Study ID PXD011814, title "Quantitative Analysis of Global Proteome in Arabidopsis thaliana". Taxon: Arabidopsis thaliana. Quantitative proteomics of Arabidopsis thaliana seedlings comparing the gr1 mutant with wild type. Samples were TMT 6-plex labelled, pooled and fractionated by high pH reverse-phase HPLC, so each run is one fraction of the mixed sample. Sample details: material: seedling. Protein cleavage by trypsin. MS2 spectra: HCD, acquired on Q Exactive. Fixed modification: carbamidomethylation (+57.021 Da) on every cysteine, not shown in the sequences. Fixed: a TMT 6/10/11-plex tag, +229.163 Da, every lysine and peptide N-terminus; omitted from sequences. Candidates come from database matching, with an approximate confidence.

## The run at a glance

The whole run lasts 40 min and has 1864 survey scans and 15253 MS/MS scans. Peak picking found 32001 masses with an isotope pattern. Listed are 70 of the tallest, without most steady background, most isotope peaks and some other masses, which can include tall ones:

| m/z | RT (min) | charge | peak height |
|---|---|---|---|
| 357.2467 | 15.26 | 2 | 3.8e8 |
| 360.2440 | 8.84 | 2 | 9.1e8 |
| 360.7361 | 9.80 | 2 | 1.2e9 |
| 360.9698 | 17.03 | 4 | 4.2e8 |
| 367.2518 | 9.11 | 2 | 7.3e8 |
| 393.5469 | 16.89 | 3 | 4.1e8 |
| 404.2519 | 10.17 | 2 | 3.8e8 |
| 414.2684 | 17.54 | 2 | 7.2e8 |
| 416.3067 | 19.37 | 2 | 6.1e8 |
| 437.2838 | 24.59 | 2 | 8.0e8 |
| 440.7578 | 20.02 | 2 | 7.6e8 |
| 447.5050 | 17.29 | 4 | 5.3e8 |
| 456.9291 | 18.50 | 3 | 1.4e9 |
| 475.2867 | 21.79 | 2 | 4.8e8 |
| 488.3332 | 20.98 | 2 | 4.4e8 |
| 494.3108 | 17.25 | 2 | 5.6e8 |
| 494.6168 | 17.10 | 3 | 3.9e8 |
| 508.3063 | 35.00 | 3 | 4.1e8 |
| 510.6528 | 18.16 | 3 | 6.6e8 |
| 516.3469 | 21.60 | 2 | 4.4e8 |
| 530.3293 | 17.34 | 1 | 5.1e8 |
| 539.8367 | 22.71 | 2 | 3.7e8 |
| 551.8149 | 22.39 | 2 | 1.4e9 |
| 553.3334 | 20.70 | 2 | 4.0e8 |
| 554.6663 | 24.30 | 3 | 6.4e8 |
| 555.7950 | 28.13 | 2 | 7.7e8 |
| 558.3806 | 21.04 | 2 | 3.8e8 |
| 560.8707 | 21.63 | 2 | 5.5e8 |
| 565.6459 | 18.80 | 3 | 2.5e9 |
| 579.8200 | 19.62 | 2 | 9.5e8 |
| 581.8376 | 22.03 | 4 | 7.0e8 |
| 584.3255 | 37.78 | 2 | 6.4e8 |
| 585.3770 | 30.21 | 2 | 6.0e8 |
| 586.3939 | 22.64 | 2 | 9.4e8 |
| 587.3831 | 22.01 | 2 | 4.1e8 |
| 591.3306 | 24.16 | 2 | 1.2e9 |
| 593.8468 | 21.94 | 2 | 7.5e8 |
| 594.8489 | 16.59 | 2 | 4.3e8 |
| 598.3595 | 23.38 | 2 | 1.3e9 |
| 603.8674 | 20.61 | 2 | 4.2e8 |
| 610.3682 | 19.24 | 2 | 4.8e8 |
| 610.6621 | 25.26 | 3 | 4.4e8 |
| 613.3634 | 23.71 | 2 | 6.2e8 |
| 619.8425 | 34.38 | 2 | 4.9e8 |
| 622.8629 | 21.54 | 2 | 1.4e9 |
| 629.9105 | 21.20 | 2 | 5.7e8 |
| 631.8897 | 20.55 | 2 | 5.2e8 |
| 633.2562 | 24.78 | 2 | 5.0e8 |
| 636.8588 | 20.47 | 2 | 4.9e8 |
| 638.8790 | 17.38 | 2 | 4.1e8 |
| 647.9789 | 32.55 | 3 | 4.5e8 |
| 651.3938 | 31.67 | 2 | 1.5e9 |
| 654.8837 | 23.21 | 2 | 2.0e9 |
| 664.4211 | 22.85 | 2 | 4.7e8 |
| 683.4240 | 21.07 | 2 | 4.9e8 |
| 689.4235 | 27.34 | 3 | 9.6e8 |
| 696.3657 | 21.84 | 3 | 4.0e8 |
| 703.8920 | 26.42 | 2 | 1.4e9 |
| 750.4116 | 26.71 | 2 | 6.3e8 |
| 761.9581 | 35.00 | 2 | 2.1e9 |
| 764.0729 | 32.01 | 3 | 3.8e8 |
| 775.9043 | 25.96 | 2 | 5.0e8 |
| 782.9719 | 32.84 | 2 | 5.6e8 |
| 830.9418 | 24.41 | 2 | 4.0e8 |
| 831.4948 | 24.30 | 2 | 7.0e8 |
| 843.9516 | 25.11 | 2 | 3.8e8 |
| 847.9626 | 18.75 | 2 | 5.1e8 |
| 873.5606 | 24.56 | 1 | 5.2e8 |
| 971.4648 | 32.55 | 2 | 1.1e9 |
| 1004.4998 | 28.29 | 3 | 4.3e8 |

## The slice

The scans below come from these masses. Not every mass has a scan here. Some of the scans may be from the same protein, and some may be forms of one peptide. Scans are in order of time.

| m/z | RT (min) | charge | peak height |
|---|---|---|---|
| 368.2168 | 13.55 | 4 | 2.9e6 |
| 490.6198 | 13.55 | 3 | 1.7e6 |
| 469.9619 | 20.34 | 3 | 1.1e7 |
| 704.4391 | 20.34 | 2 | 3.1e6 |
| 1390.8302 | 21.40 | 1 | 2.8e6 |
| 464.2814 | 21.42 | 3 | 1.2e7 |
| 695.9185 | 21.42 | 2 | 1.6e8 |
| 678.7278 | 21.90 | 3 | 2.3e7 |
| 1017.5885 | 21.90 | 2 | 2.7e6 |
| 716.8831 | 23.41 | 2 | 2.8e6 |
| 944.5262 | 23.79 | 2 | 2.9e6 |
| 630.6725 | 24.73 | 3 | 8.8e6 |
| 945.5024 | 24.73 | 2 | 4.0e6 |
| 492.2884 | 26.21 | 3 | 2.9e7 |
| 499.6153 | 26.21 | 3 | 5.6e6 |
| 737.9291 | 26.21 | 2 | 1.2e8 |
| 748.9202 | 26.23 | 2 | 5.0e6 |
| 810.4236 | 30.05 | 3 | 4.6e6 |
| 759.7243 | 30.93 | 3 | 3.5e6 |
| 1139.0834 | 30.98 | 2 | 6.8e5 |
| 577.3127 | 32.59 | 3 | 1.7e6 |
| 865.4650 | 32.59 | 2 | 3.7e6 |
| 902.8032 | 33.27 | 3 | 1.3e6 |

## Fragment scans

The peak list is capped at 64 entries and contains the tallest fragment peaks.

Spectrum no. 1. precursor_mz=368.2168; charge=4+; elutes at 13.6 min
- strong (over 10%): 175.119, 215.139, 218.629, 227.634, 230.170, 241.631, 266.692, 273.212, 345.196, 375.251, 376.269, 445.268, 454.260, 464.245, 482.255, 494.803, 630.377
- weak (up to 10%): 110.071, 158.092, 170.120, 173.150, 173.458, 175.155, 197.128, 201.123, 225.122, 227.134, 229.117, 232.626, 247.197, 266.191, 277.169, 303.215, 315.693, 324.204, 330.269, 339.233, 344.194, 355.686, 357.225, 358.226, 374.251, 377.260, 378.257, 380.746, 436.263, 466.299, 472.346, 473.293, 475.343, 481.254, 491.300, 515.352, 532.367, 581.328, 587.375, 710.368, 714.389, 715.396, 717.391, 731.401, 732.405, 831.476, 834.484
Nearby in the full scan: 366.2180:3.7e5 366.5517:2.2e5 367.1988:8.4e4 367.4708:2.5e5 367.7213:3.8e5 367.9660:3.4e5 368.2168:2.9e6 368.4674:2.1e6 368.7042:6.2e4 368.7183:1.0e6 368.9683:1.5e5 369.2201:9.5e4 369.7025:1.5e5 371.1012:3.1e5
Assignment: DHVEIDKR [0.99]
From: GDP-mannose 4,6 dehydratase 1 (GMD1, Q9SNY3)
Peak labels: 345.20 [b1+] | 266.69 [y2++] | 482.26 [b2+] | 230.17 [tag ion] | 454.26 [a2+] | 445.27 [y5++] | 175.12 [y1+] | 241.63 [b2++] | 464.25 [b2-H2O+] | 494.80 [y6++] | 630.38 [y3-NH3+] | 380.75 [y4++] | 436.26 [y5-H2O++] | 232.63 [b2-H2O++] | 515.35 [y2-NH3+] | 201.12 [int VE-CO] | 355.69 [b4++] | 158.09 [y1-NH3+] | 324.20 [y3++] | 229.12 [int VE] | 110.07 [immonium H] | 581.33 [b3+] | 710.37 [b4+] | 315.69 [y3-NH3++] | 473.29 [int DK]

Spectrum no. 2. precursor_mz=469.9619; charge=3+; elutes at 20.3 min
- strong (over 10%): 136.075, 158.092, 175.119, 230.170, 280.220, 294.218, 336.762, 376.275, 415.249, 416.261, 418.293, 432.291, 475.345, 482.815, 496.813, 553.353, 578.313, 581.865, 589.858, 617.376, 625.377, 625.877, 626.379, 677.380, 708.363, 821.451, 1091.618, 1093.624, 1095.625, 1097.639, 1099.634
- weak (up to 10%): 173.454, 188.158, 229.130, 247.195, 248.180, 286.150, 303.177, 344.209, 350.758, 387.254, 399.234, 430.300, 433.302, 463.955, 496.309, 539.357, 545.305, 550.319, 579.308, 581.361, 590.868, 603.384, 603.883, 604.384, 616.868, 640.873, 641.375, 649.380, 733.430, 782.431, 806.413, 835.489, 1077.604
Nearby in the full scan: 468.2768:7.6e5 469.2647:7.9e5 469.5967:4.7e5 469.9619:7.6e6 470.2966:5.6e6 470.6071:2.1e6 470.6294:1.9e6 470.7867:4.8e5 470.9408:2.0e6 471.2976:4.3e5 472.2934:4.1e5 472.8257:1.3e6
Assignment: KLYELGAR [0.99]
From: GDSL esterase/lipase LTL1 (LTL1, Q9M8Y5)
Peak labels: 496.81 [b4++] | 581.87 [b6++] | 175.12 [y1+] | 230.17 [tag ion] | 416.26 [y4+] | 821.45 [y7+] | 158.09 [y1-NH3+] | 136.08 [immonium Y] | 708.36 [y6+] | 432.29 [b3++] | 553.35 [b5++] | 294.22 [b1++] | 545.31 [y5+] | 350.76 [b2++] | 286.15 [y3-NH3+] | 303.18 [y3+] | 229.13 [y2-NH3+] | 399.23 [y4-NH3+] | 463.96 [p-H2O+++]
Likely co-fragmented peptide: NAYVEEVK (3+, m/z 470.61): 376.28 [y1+] | 415.25 [b2+] | 475.35 [y2+] | 578.31 [b3+] | 604.38 [y3+] | 677.38 [b4+] | 733.43 [y4+]

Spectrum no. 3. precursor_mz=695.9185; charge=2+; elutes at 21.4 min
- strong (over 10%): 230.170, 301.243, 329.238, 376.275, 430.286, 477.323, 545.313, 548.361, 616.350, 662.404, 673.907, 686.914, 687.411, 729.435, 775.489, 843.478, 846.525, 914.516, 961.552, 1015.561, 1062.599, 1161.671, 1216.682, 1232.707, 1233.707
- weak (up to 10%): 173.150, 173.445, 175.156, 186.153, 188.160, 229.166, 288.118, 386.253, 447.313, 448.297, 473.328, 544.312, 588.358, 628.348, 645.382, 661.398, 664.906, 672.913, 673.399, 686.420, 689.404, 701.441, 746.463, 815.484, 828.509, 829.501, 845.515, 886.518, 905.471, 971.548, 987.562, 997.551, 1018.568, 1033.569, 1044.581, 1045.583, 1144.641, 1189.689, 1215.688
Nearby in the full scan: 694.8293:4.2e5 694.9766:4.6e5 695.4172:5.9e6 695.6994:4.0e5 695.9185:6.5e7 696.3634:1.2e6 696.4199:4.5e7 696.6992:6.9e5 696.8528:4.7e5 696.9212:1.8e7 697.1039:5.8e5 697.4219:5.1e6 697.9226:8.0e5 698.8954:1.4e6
Assignment: VTDALNATK [0.99]
From: Chaperonin CPN60, mitochondrial (CPN60, P29197) (or a close relative)
Peak labels: 545.31 [b3+] | 230.17 [tag ion] | 846.53 [y6+] | 329.24 [b1+] | 1062.60 [y8+] | 662.40 [y4+] | 616.35 [b4+] | 687.41 [p-NH3++] | 376.28 [y1+] | 301.24 [a1+] | 729.44 [b5+] | 477.32 [y2+] | 843.48 [b6+] | 548.36 [y3+] | 686.91 [p-H2O++] | 775.49 [y5+] | 914.52 [b7+] | 961.55 [y7+] | 430.29 [b2+] | 1015.56 [b8+] | 701.44 [a5+] | 645.38 [y4-NH3+] | 815.48 [a6+] | 1045.58 [y8-H2O+ isotope] | 588.36 [a4+] | 886.52 [a7+] | 288.12 [int TDA] | 997.55 [b8-H2O+] | 1044.58 [y8-H2O+] | 829.50 [y6-NH3+] | 828.51 [y6-H2O+] | 987.56 [a8+]

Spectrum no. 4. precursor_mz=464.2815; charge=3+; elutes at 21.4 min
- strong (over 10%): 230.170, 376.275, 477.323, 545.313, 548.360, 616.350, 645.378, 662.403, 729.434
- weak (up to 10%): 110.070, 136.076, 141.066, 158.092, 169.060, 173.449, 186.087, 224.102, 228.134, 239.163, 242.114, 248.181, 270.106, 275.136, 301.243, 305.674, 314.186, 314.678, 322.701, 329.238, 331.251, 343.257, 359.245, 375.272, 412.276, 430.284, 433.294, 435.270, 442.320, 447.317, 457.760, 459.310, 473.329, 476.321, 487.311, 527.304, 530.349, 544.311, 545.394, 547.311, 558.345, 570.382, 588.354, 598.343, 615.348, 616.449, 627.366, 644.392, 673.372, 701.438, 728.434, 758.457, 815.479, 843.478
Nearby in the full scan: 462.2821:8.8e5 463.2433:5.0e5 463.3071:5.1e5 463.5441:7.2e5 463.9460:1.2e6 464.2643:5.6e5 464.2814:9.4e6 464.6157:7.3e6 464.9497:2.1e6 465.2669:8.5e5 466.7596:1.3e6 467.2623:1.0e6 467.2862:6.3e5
Same neutral mass as scan 3, in a different charge state and at about the same time. The peaks in common include that scan's b3+, b4+, b5+, b6+, y1+, y2+, y3+ and y4+.
Assignment: VTDALNATK [0.99]
From: Chaperonin CPN60, mitochondrial (CPN60, P29197) (or a close relative)
Peak labels: 545.31 [b3+] | 616.35 [b4+] | 376.28 [y1+] | 477.32 [y2+] | 729.43 [b5+] | 548.36 [y3+] | 662.40 [y4+] | 230.17 [tag ion] | 645.38 [y4-NH3+] | 329.24 [b1+] | 588.35 [a4+] | 701.44 [a5+] | 843.48 [b6+] | 158.09 [int NA-CO] | 530.35 [y3-H2O+] | 430.28 [b2+] | 644.39 [y4-H2O+] | 301.24 [a1+] | 459.31 [y2-H2O+] | 186.09 [int NA] | 228.13 [int LN] | 598.34 [b4-H2O+] | 527.30 [b3-H2O+] | 322.70 [y4-H2O++] | 412.28 [b2-H2O+] | 239.16 [y2++] | 359.25 [y1-NH3+] | 815.48 [a6+] | 758.46 [y5-NH3+]

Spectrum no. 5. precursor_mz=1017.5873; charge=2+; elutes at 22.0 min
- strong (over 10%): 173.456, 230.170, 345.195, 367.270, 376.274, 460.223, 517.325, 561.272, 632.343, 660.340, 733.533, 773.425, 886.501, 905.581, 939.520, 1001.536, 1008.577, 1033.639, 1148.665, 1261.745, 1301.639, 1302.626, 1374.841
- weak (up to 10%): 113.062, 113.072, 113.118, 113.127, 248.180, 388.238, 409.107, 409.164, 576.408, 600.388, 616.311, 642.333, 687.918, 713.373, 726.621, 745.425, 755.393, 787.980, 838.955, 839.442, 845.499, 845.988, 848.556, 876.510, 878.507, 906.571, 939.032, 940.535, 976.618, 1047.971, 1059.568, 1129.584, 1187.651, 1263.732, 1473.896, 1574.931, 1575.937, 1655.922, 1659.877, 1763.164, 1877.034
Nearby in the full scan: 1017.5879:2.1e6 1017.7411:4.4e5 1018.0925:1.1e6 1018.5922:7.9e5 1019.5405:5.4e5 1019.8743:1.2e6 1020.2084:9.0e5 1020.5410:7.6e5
Assignment: DDTVILDGAGDKK [0.99]
From: Chaperonin CPN60, mitochondrial (CPN60, P29197)
Peak labels: 1033.64 [y6+] | 733.53 [y2+] | 1001.54 [b7+] | 230.17 [tag ion] | 660.34 [b4+] | 460.22 [b2+] | 773.43 [b5+] | 1261.75 [y8+] | 517.33 [y6++] | 561.27 [b3+] | 1008.58 [p-H2O++] | 1148.67 [y7+] | 1374.84 [y9+] | 1301.64 [b11+] | 886.50 [b6+] | 376.27 [y1+] | 345.20 [b1+] | 905.58 [y4+] | 632.34 [a4+] | 745.43 [a5+] | 787.98 [y11++] | 1575.94 [y11+ isotope] | 976.62 [y5+] | 1473.90 [y10+] | 845.50 [y12++] | 1574.93 [y11+] | 687.92 [y9++] | 642.33 [b4-H2O+] | 848.56 [y3+] | 1129.58 [b9+]

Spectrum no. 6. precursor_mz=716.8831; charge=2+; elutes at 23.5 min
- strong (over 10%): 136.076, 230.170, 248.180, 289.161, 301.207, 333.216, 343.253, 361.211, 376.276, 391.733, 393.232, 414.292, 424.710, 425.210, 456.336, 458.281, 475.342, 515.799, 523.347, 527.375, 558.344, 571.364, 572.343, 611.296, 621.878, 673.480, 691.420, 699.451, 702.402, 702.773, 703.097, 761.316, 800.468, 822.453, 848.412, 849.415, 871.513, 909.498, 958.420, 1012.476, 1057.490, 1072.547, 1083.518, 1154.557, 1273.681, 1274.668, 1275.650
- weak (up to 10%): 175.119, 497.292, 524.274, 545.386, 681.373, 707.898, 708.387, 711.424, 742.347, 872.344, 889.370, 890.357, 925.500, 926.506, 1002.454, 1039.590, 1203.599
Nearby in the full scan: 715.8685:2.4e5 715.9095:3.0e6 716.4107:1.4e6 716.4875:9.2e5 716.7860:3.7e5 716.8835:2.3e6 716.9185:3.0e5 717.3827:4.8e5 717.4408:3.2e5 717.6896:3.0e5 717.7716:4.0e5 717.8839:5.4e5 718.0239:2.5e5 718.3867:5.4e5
Assignment: MYSMSEVK [0.99]
From: Nitrate reductase [NADH] 2 (NIA2, P11035)
Peak labels: 230.17 [tag ion] | 376.28 [y1+] | 136.08 [immonium Y] | 361.21 [b1+] | 958.42 [b6+] | 1072.55 [y7+] | 909.50 [y6+] | 691.42 [y4+] | 1057.49 [b7+] | 475.34 [y2+] | 822.45 [y5+] | 333.22 [a1+] | 524.27 [b2+] | 742.35 [b4+]

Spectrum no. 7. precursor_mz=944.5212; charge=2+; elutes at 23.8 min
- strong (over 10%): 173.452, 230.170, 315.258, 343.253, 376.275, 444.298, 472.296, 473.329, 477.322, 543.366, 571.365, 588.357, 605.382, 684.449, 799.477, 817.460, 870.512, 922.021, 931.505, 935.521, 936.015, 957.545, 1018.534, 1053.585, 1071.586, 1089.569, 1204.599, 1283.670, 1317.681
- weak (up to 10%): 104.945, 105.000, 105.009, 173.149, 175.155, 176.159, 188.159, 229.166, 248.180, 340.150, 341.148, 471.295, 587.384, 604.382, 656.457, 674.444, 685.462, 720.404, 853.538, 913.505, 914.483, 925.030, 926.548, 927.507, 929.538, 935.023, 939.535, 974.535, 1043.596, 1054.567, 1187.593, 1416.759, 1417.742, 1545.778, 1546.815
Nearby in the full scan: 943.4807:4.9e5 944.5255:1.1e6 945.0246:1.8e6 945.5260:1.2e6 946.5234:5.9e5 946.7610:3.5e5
Assignment: IEVIDASNPDQTK [0.99]
From: Pyridoxine/pyridoxamine 5'-phosphate oxidase 2 (PPOX2, Q9ZPY1)
Peak labels: 230.17 [tag ion] | 799.48 [b5+] | 817.46 [y5+] | 472.30 [b2+] | 605.38 [y3+] | 571.37 [b3+] | 1089.57 [y8+] | 376.28 [y1+] | 936.02 [p-NH3++] | 343.25 [b1+] | 1071.59 [b8+] | 684.45 [b4+] | 1204.60 [y9+] | 935.52 [p-H2O++] | 315.26 [a1+] | 870.51 [b6+] | 957.55 [b7+] | 1018.53 [y7+] | 477.32 [y2+] | 1317.68 [y10+] | 1283.67 [b10+] | 931.51 [y6+] | 543.37 [a3+] | 588.36 [y3-NH3+] | 1053.59 [b8-H2O+] | 444.30 [a2+] | 1043.60 [a8+] | 1416.76 [y11+] | 914.48 [y6-NH3+] | 341.15 [int PDQ] | 939.54 [b7-H2O+] | 656.46 [a4+] | 720.40 [y4+] | 1054.57 [b8-NH3+]

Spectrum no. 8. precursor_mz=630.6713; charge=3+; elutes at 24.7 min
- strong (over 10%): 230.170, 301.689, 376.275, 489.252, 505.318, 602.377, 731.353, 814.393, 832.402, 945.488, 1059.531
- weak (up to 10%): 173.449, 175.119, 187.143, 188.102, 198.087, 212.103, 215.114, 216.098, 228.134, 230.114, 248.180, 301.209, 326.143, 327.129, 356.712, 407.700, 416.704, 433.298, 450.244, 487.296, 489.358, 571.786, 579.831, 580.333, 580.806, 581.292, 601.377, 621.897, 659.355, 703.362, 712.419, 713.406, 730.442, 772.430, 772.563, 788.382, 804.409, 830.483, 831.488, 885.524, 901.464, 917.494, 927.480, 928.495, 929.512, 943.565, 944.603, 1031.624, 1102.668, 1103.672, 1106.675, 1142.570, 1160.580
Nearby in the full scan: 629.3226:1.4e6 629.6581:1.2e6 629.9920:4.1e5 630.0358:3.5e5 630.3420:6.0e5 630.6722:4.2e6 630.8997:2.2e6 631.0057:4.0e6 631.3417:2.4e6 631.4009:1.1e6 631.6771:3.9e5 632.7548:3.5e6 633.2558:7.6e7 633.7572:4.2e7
Assignment: AWDETLNTQPEK [0.99]
From: Nitrate reductase [NADH] 2 (NIA2, P11035)
Peak labels: 602.38 [y3+] | 832.40 [b5+] | 376.28 [y1+] | 731.35 [b4+] | 945.49 [b6+] | 505.32 [y2+] | 814.39 [b5-H2O+] | 230.17 [tag ion] | 301.69 [y3++] | 1059.53 [b7+] | 713.41 [y4-NH3+] | 216.10 [int NT] | 831.49 [y5+] | 804.41 [a5+] | 487.30 [b2+] | 917.49 [a6+] | 198.09 [int NT-H2O] | 927.48 [b6-H2O+] | 928.50 [y6-NH3+] | 580.33 [y8++] | 301.21 [b1+] | 230.11 [int TQ] | 703.36 [a4+] | 730.44 [y4+] | 356.71 [y4-H2O++] | 1142.57 [b8-H2O+] | 228.13 [int LN] | 712.42 [y4-H2O+] | 188.10 [int NT-CO] | 212.10 [int TQ-H2O] | 1160.58 [b8+]

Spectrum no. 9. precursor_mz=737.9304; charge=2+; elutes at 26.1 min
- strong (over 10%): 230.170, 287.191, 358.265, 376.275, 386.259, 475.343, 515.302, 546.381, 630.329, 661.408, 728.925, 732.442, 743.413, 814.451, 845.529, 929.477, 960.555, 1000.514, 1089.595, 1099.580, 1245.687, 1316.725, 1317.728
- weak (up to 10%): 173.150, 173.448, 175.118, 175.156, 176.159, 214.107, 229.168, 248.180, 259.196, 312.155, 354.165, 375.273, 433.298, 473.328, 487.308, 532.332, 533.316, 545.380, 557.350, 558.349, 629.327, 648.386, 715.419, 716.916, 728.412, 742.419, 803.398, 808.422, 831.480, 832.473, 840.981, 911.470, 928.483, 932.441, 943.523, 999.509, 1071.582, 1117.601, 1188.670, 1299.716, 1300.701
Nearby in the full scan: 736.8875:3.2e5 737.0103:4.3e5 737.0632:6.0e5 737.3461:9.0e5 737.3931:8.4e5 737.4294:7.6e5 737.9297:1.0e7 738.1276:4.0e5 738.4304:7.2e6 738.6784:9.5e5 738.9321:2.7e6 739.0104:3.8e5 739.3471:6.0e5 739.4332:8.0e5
Assignment: GVEDLADAVK [0.99]
From: Chaperonin CPN60, mitochondrial (CPN60, P29197) (or a close relative)
Peak labels: 630.33 [b4+] | 929.48 [b7+] | 546.38 [y3+] | 230.17 [tag ion] | 376.28 [y1+] | 845.53 [y6+] | 1000.51 [b8+] | 732.44 [y5+] | 1099.58 [b9+] | 743.41 [b5+] | 661.41 [y4+] | 515.30 [b3+] | 728.93 [p-H2O++] | 814.45 [b6+] | 386.26 [b2+] | 475.34 [y2+] | 1089.60 [y8+] | 960.56 [y7+] | 358.27 [a2+] | 287.19 [b1+] | 715.42 [y5-NH3+] | 1071.58 [y8-H2O+] | 487.31 [a3+] | 1188.67 [y9+] | 259.20 [a1+] | 943.52 [y7-NH3+] | 911.47 [b7-H2O+]

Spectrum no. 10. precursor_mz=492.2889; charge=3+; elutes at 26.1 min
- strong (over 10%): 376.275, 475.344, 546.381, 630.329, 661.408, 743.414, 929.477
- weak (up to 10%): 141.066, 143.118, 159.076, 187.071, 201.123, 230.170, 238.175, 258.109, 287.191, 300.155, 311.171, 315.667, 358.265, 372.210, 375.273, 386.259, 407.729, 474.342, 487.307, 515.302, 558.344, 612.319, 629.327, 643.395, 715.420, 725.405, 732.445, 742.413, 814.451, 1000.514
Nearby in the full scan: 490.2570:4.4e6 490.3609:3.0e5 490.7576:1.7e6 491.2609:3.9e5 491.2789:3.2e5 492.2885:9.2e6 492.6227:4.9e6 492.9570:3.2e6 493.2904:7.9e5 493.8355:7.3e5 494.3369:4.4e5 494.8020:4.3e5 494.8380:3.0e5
The same neutral mass as scan 9, at another charge and at about the same time. The peaks in common include scan 9's b6+, b7+, b8+, y1+, y2+, y3+, y4+ and y5+.
Assignment: GVEDLADAVK [0.99]
From: Chaperonin CPN60, mitochondrial (CPN60, P29197) (or a close relative)
Peak labels: 630.33 [b4+] | 376.28 [y1+] | 475.34 [y2+] | 743.41 [b5+] | 661.41 [y4+] | 546.38 [y3+] | 929.48 [b7+] | 515.30 [b3+] | 386.26 [b2+] | 230.17 [tag ion] | 187.07 [int AD] | 814.45 [b6+] | 159.08 [int AD-CO] | 732.45 [y5+] | 715.42 [y5-NH3+] | 1000.51 [b8+] | 612.32 [b4-H2O+] | 358.27 [a2+] | 725.41 [b5-H2O+] | 300.16 [int DLA] | 258.11 [int ADA] | 643.40 [y4-H2O+] | 287.19 [b1+] | 487.31 [a3+] | 238.18 [y2++]

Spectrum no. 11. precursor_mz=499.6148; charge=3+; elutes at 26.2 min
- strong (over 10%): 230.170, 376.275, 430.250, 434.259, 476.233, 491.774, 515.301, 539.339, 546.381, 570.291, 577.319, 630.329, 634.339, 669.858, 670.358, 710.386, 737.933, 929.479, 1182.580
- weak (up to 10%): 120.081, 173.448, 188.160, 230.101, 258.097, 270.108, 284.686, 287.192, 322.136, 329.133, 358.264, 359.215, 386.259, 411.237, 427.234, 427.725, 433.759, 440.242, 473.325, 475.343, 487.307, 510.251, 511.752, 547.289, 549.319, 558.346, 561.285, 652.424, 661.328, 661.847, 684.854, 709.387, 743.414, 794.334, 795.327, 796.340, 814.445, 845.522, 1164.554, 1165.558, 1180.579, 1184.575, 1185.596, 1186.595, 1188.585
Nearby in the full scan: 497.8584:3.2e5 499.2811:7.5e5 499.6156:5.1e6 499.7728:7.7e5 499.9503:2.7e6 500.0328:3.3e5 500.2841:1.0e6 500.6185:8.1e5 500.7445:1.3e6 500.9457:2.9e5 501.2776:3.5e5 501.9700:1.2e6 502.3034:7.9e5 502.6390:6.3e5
Relative to scan 9, the neutral mass is about 21.98 Da heavier. Shared peaks include that scan's b2+, b3+, b4+, b5+, b6+, y1+, y2+ and y3+.
Assignment: GVEDLADAVK, carrying a sodium ion in place of a proton (+21.982 Da) at an undetermined site [0.90]
From: Chaperonin CPN60, mitochondrial (CPN60, P29197) (or a close relative)
Peak labels: 434.26 [y6++] | 630.33 [b4+] | 230.17 [tag ion] | 376.28 [y1+] | 546.38 [y3+] | 515.30 [b3+] | 491.77 [y7++] | 475.34 [y2+] | 386.26 [b2+] | 547.29 [y8-H2O++] | 287.19 [b1+] | 322.14 [int LAD[Cation:Na]] | 358.26 [a2+] | 487.31 [a3+] | 743.41 [b5+] | 814.45 [b6+]

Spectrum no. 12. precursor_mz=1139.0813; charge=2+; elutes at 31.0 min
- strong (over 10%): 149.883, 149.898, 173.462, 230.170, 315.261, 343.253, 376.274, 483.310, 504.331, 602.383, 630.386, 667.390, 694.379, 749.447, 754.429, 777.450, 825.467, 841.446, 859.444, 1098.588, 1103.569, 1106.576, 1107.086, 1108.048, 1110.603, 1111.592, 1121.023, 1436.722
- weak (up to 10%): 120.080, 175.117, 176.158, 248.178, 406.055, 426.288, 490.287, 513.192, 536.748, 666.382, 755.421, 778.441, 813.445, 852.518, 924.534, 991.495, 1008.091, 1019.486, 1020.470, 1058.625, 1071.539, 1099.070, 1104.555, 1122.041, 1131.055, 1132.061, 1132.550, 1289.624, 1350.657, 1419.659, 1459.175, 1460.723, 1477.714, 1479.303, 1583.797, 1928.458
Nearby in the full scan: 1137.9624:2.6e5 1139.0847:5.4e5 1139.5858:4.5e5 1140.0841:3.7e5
Assignment: LM[Oxidation]GFFPNDGEVASYQK [0.99]
From: hypothetical protein (AT9943_LOCUS15790, A0A7G2EYR3)
Peak labels: 1107.09 [p-CH4SO++] | 230.17 [tag ion] | 1436.72 [y11+] | 777.45 [b5-CH4SO+] | 1110.60 [y8+] | 376.27 [y1+] | 754.43 [y4+] | 1103.57 [b8-CH4SO+] | 343.25 [b1+] | 315.26 [a1+] | 841.45 [b5+] | 825.47 [y5+] | 667.39 [y3+] | 504.33 [y2+] | 694.38 [b4+] | 483.31 [b3-CH4SO+] | 924.53 [y6+] | 666.38 [a4+] | 426.29 [b2-CH4SO+] | 1583.80 [y12+] | 513.19 [int PNDGE] | 120.08 [immonium F] | 490.29 [b2+]

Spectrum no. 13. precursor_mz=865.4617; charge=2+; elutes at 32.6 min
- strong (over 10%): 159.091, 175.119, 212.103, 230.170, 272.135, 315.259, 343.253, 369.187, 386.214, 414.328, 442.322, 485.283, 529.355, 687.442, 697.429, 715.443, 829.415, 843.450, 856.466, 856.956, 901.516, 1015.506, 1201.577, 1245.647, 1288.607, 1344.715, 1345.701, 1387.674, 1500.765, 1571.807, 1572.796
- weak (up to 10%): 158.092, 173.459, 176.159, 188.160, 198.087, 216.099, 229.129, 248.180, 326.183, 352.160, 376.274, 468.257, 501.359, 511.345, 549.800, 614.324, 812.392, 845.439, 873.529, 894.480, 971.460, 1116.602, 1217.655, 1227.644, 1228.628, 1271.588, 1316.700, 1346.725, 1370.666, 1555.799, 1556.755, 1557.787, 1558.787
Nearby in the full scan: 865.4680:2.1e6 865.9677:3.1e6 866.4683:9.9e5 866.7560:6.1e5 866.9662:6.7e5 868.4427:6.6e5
Assignment: LVSWWNTEVPNR [0.99]
From: D-ribulose kinase (XK1, Q8L794)
Peak labels: 230.17 [tag ion] | 343.25 [b1+] | 485.28 [y4+] | 442.32 [b2+] | 1288.61 [y10+] | 1245.65 [b8+] | 315.26 [a1+] | 386.21 [y3+] | 369.19 [y3-NH3+] | 1387.67 [y11+] | 529.36 [b3+] | 175.12 [y1+] | 856.96 [p-NH3++] | 1201.58 [y9+] | 829.42 [y7+] | 1344.72 [b9+] | 901.52 [b5+] | 856.47 [p-H2O++] | 159.09 [immonium W] | 414.33 [a2+] | 272.14 [y2-NH3+] | 212.10 [int PN] | 697.43 [b4-H2O+] | 1116.60 [b7+] | 614.32 [y5+] | 812.39 [y7-NH3+] | 468.26 [y4-NH3+] | 1217.66 [a8+] | 1227.64 [b8-H2O+] | 1271.59 [y10-NH3+] | 511.35 [b3-H2O+] | 1555.80 [b11+] | 1228.63 [b8-NH3+] | 501.36 [a3+] | 158.09 [y1-NH3+] | 198.09 [int NT-H2O] | 216.10 [int NT]

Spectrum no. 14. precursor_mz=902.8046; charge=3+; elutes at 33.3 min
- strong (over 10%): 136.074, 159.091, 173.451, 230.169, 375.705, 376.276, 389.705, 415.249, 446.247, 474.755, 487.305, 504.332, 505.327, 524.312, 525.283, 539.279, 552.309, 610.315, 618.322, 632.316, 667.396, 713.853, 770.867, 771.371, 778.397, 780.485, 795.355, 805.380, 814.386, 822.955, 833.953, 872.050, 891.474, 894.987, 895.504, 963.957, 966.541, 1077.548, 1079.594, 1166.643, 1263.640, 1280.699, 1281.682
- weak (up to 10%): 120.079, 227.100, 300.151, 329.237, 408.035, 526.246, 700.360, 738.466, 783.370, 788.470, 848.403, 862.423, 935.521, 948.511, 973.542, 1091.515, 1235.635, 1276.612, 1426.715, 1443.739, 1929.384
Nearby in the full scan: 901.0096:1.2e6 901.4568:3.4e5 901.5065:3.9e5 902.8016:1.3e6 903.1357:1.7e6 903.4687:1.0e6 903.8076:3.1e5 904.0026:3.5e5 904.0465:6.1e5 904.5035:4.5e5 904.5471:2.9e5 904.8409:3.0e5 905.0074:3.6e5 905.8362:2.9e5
Assignment: NAHPELGEWYNSLADLYQK [0.99]
From: 26S proteasome non-ATPase regulatory subunit 13 homolog B (RPN9B, Q8GYA6)
Peak labels: 552.31 [b3+] | 539.28 [b8++] | 667.40 [y3+] | 966.54 [y6+] | 376.28 [y1+] | 895.50 [y5+] | 504.33 [y2+] | 230.17 [tag ion] | 632.32 [b9++] | 389.71 [b5++] | 780.49 [y4+] | 1077.55 [b8+] | 524.31 [a3+] | 713.85 [b10++] | 415.25 [b2+] | 159.09 [immonium W] | 814.39 [b12++] | 778.40 [b5+] | 805.38 [b12-H2O++] | 446.25 [b6++] | 771.37 [b11++ isotope] | 474.76 [b7++] | 1263.64 [b9+] | 770.87 [b11++] | 1280.70 [y9+] | 1166.64 [y8+] | 136.07 [immonium Y] | 891.47 [b6+] | 963.96 [b15++] | 487.31 [y2-NH3+] | 1235.64 [a9+] | 948.51 [b7+] | 526.25 [int PELGE] | 862.42 [b13-NH3++]

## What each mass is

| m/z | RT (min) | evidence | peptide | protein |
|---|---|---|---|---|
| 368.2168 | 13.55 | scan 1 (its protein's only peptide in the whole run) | DHVEIDKR | GMD1 (rests on one peptide) |
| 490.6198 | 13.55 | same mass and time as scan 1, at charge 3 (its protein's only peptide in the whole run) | DHVEIDKR | GMD1 (rests on one peptide) |
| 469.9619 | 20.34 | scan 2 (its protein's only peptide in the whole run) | KLYELGAR | LTL1 (rests on one peptide) |
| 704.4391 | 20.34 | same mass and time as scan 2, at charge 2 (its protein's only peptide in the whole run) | KLYELGAR | LTL1 (rests on one peptide) |
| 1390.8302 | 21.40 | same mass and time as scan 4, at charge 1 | VTDALNATK | CPN60 (or a close relative) |
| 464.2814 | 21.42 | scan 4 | VTDALNATK | CPN60 (or a close relative) |
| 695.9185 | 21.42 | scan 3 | VTDALNATK | CPN60 (or a close relative) |
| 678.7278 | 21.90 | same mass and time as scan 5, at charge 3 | DDTVILDGAGDKK | CPN60 |
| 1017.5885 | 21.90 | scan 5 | DDTVILDGAGDKK | CPN60 |
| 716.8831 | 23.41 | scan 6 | MYSMSEVK | NIA2 |
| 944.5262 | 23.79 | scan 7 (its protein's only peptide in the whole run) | IEVIDASNPDQTK | PPOX2 (rests on one peptide) |
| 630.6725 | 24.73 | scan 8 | AWDETLNTQPEK | NIA2 |
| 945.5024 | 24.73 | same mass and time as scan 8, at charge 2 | AWDETLNTQPEK | NIA2 |
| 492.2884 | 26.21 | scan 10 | GVEDLADAVK | CPN60 (or a close relative) |
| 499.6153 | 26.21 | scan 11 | GVEDLADAVK with a sodium ion in place of a proton (+21.982 Da); the site is not settled | CPN60 (or a close relative) |
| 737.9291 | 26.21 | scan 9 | GVEDLADAVK | CPN60 (or a close relative) |
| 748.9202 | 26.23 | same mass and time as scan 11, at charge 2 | GVEDLADAVK and a sodium ion in place of a proton (+21.982 Da), position not fixed by the fragments | CPN60 (or a close relative) |
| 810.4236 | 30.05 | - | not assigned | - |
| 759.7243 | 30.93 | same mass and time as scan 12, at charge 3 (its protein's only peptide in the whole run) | LM[Oxidation]GFFPNDGEVASYQK | hypothetical protein (A0A7G2EYR3) (rests on one peptide) |
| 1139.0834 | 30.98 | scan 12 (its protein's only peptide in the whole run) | LM[Oxidation]GFFPNDGEVASYQK | hypothetical protein (A0A7G2EYR3) (rests on one peptide) |
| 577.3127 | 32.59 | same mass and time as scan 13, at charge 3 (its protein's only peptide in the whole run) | LVSWWNTEVPNR | XK1 (rests on one peptide) |
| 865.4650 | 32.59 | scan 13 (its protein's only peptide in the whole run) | LVSWWNTEVPNR | XK1 (rests on one peptide) |
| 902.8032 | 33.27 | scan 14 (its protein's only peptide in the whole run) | NAHPELGEWYNSLADLYQK | RPN9B (rests on one peptide) |

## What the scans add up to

- Scans 3, 4, 5, 9, 10 and 11: 3 peptides of Chaperonin CPN60, mitochondrial (CPN60, P29197). These scans cover residues 49-58, 358-370 and 426-434 of its 577 residues. 2 of the peptides could also come from a close relative.
- Scans 6 and 8: 2 peptides of Nitrate reductase [NADH] 2 (NIA2, P11035). These scans cover residues 456-467 and 544-551 of its 917 residues.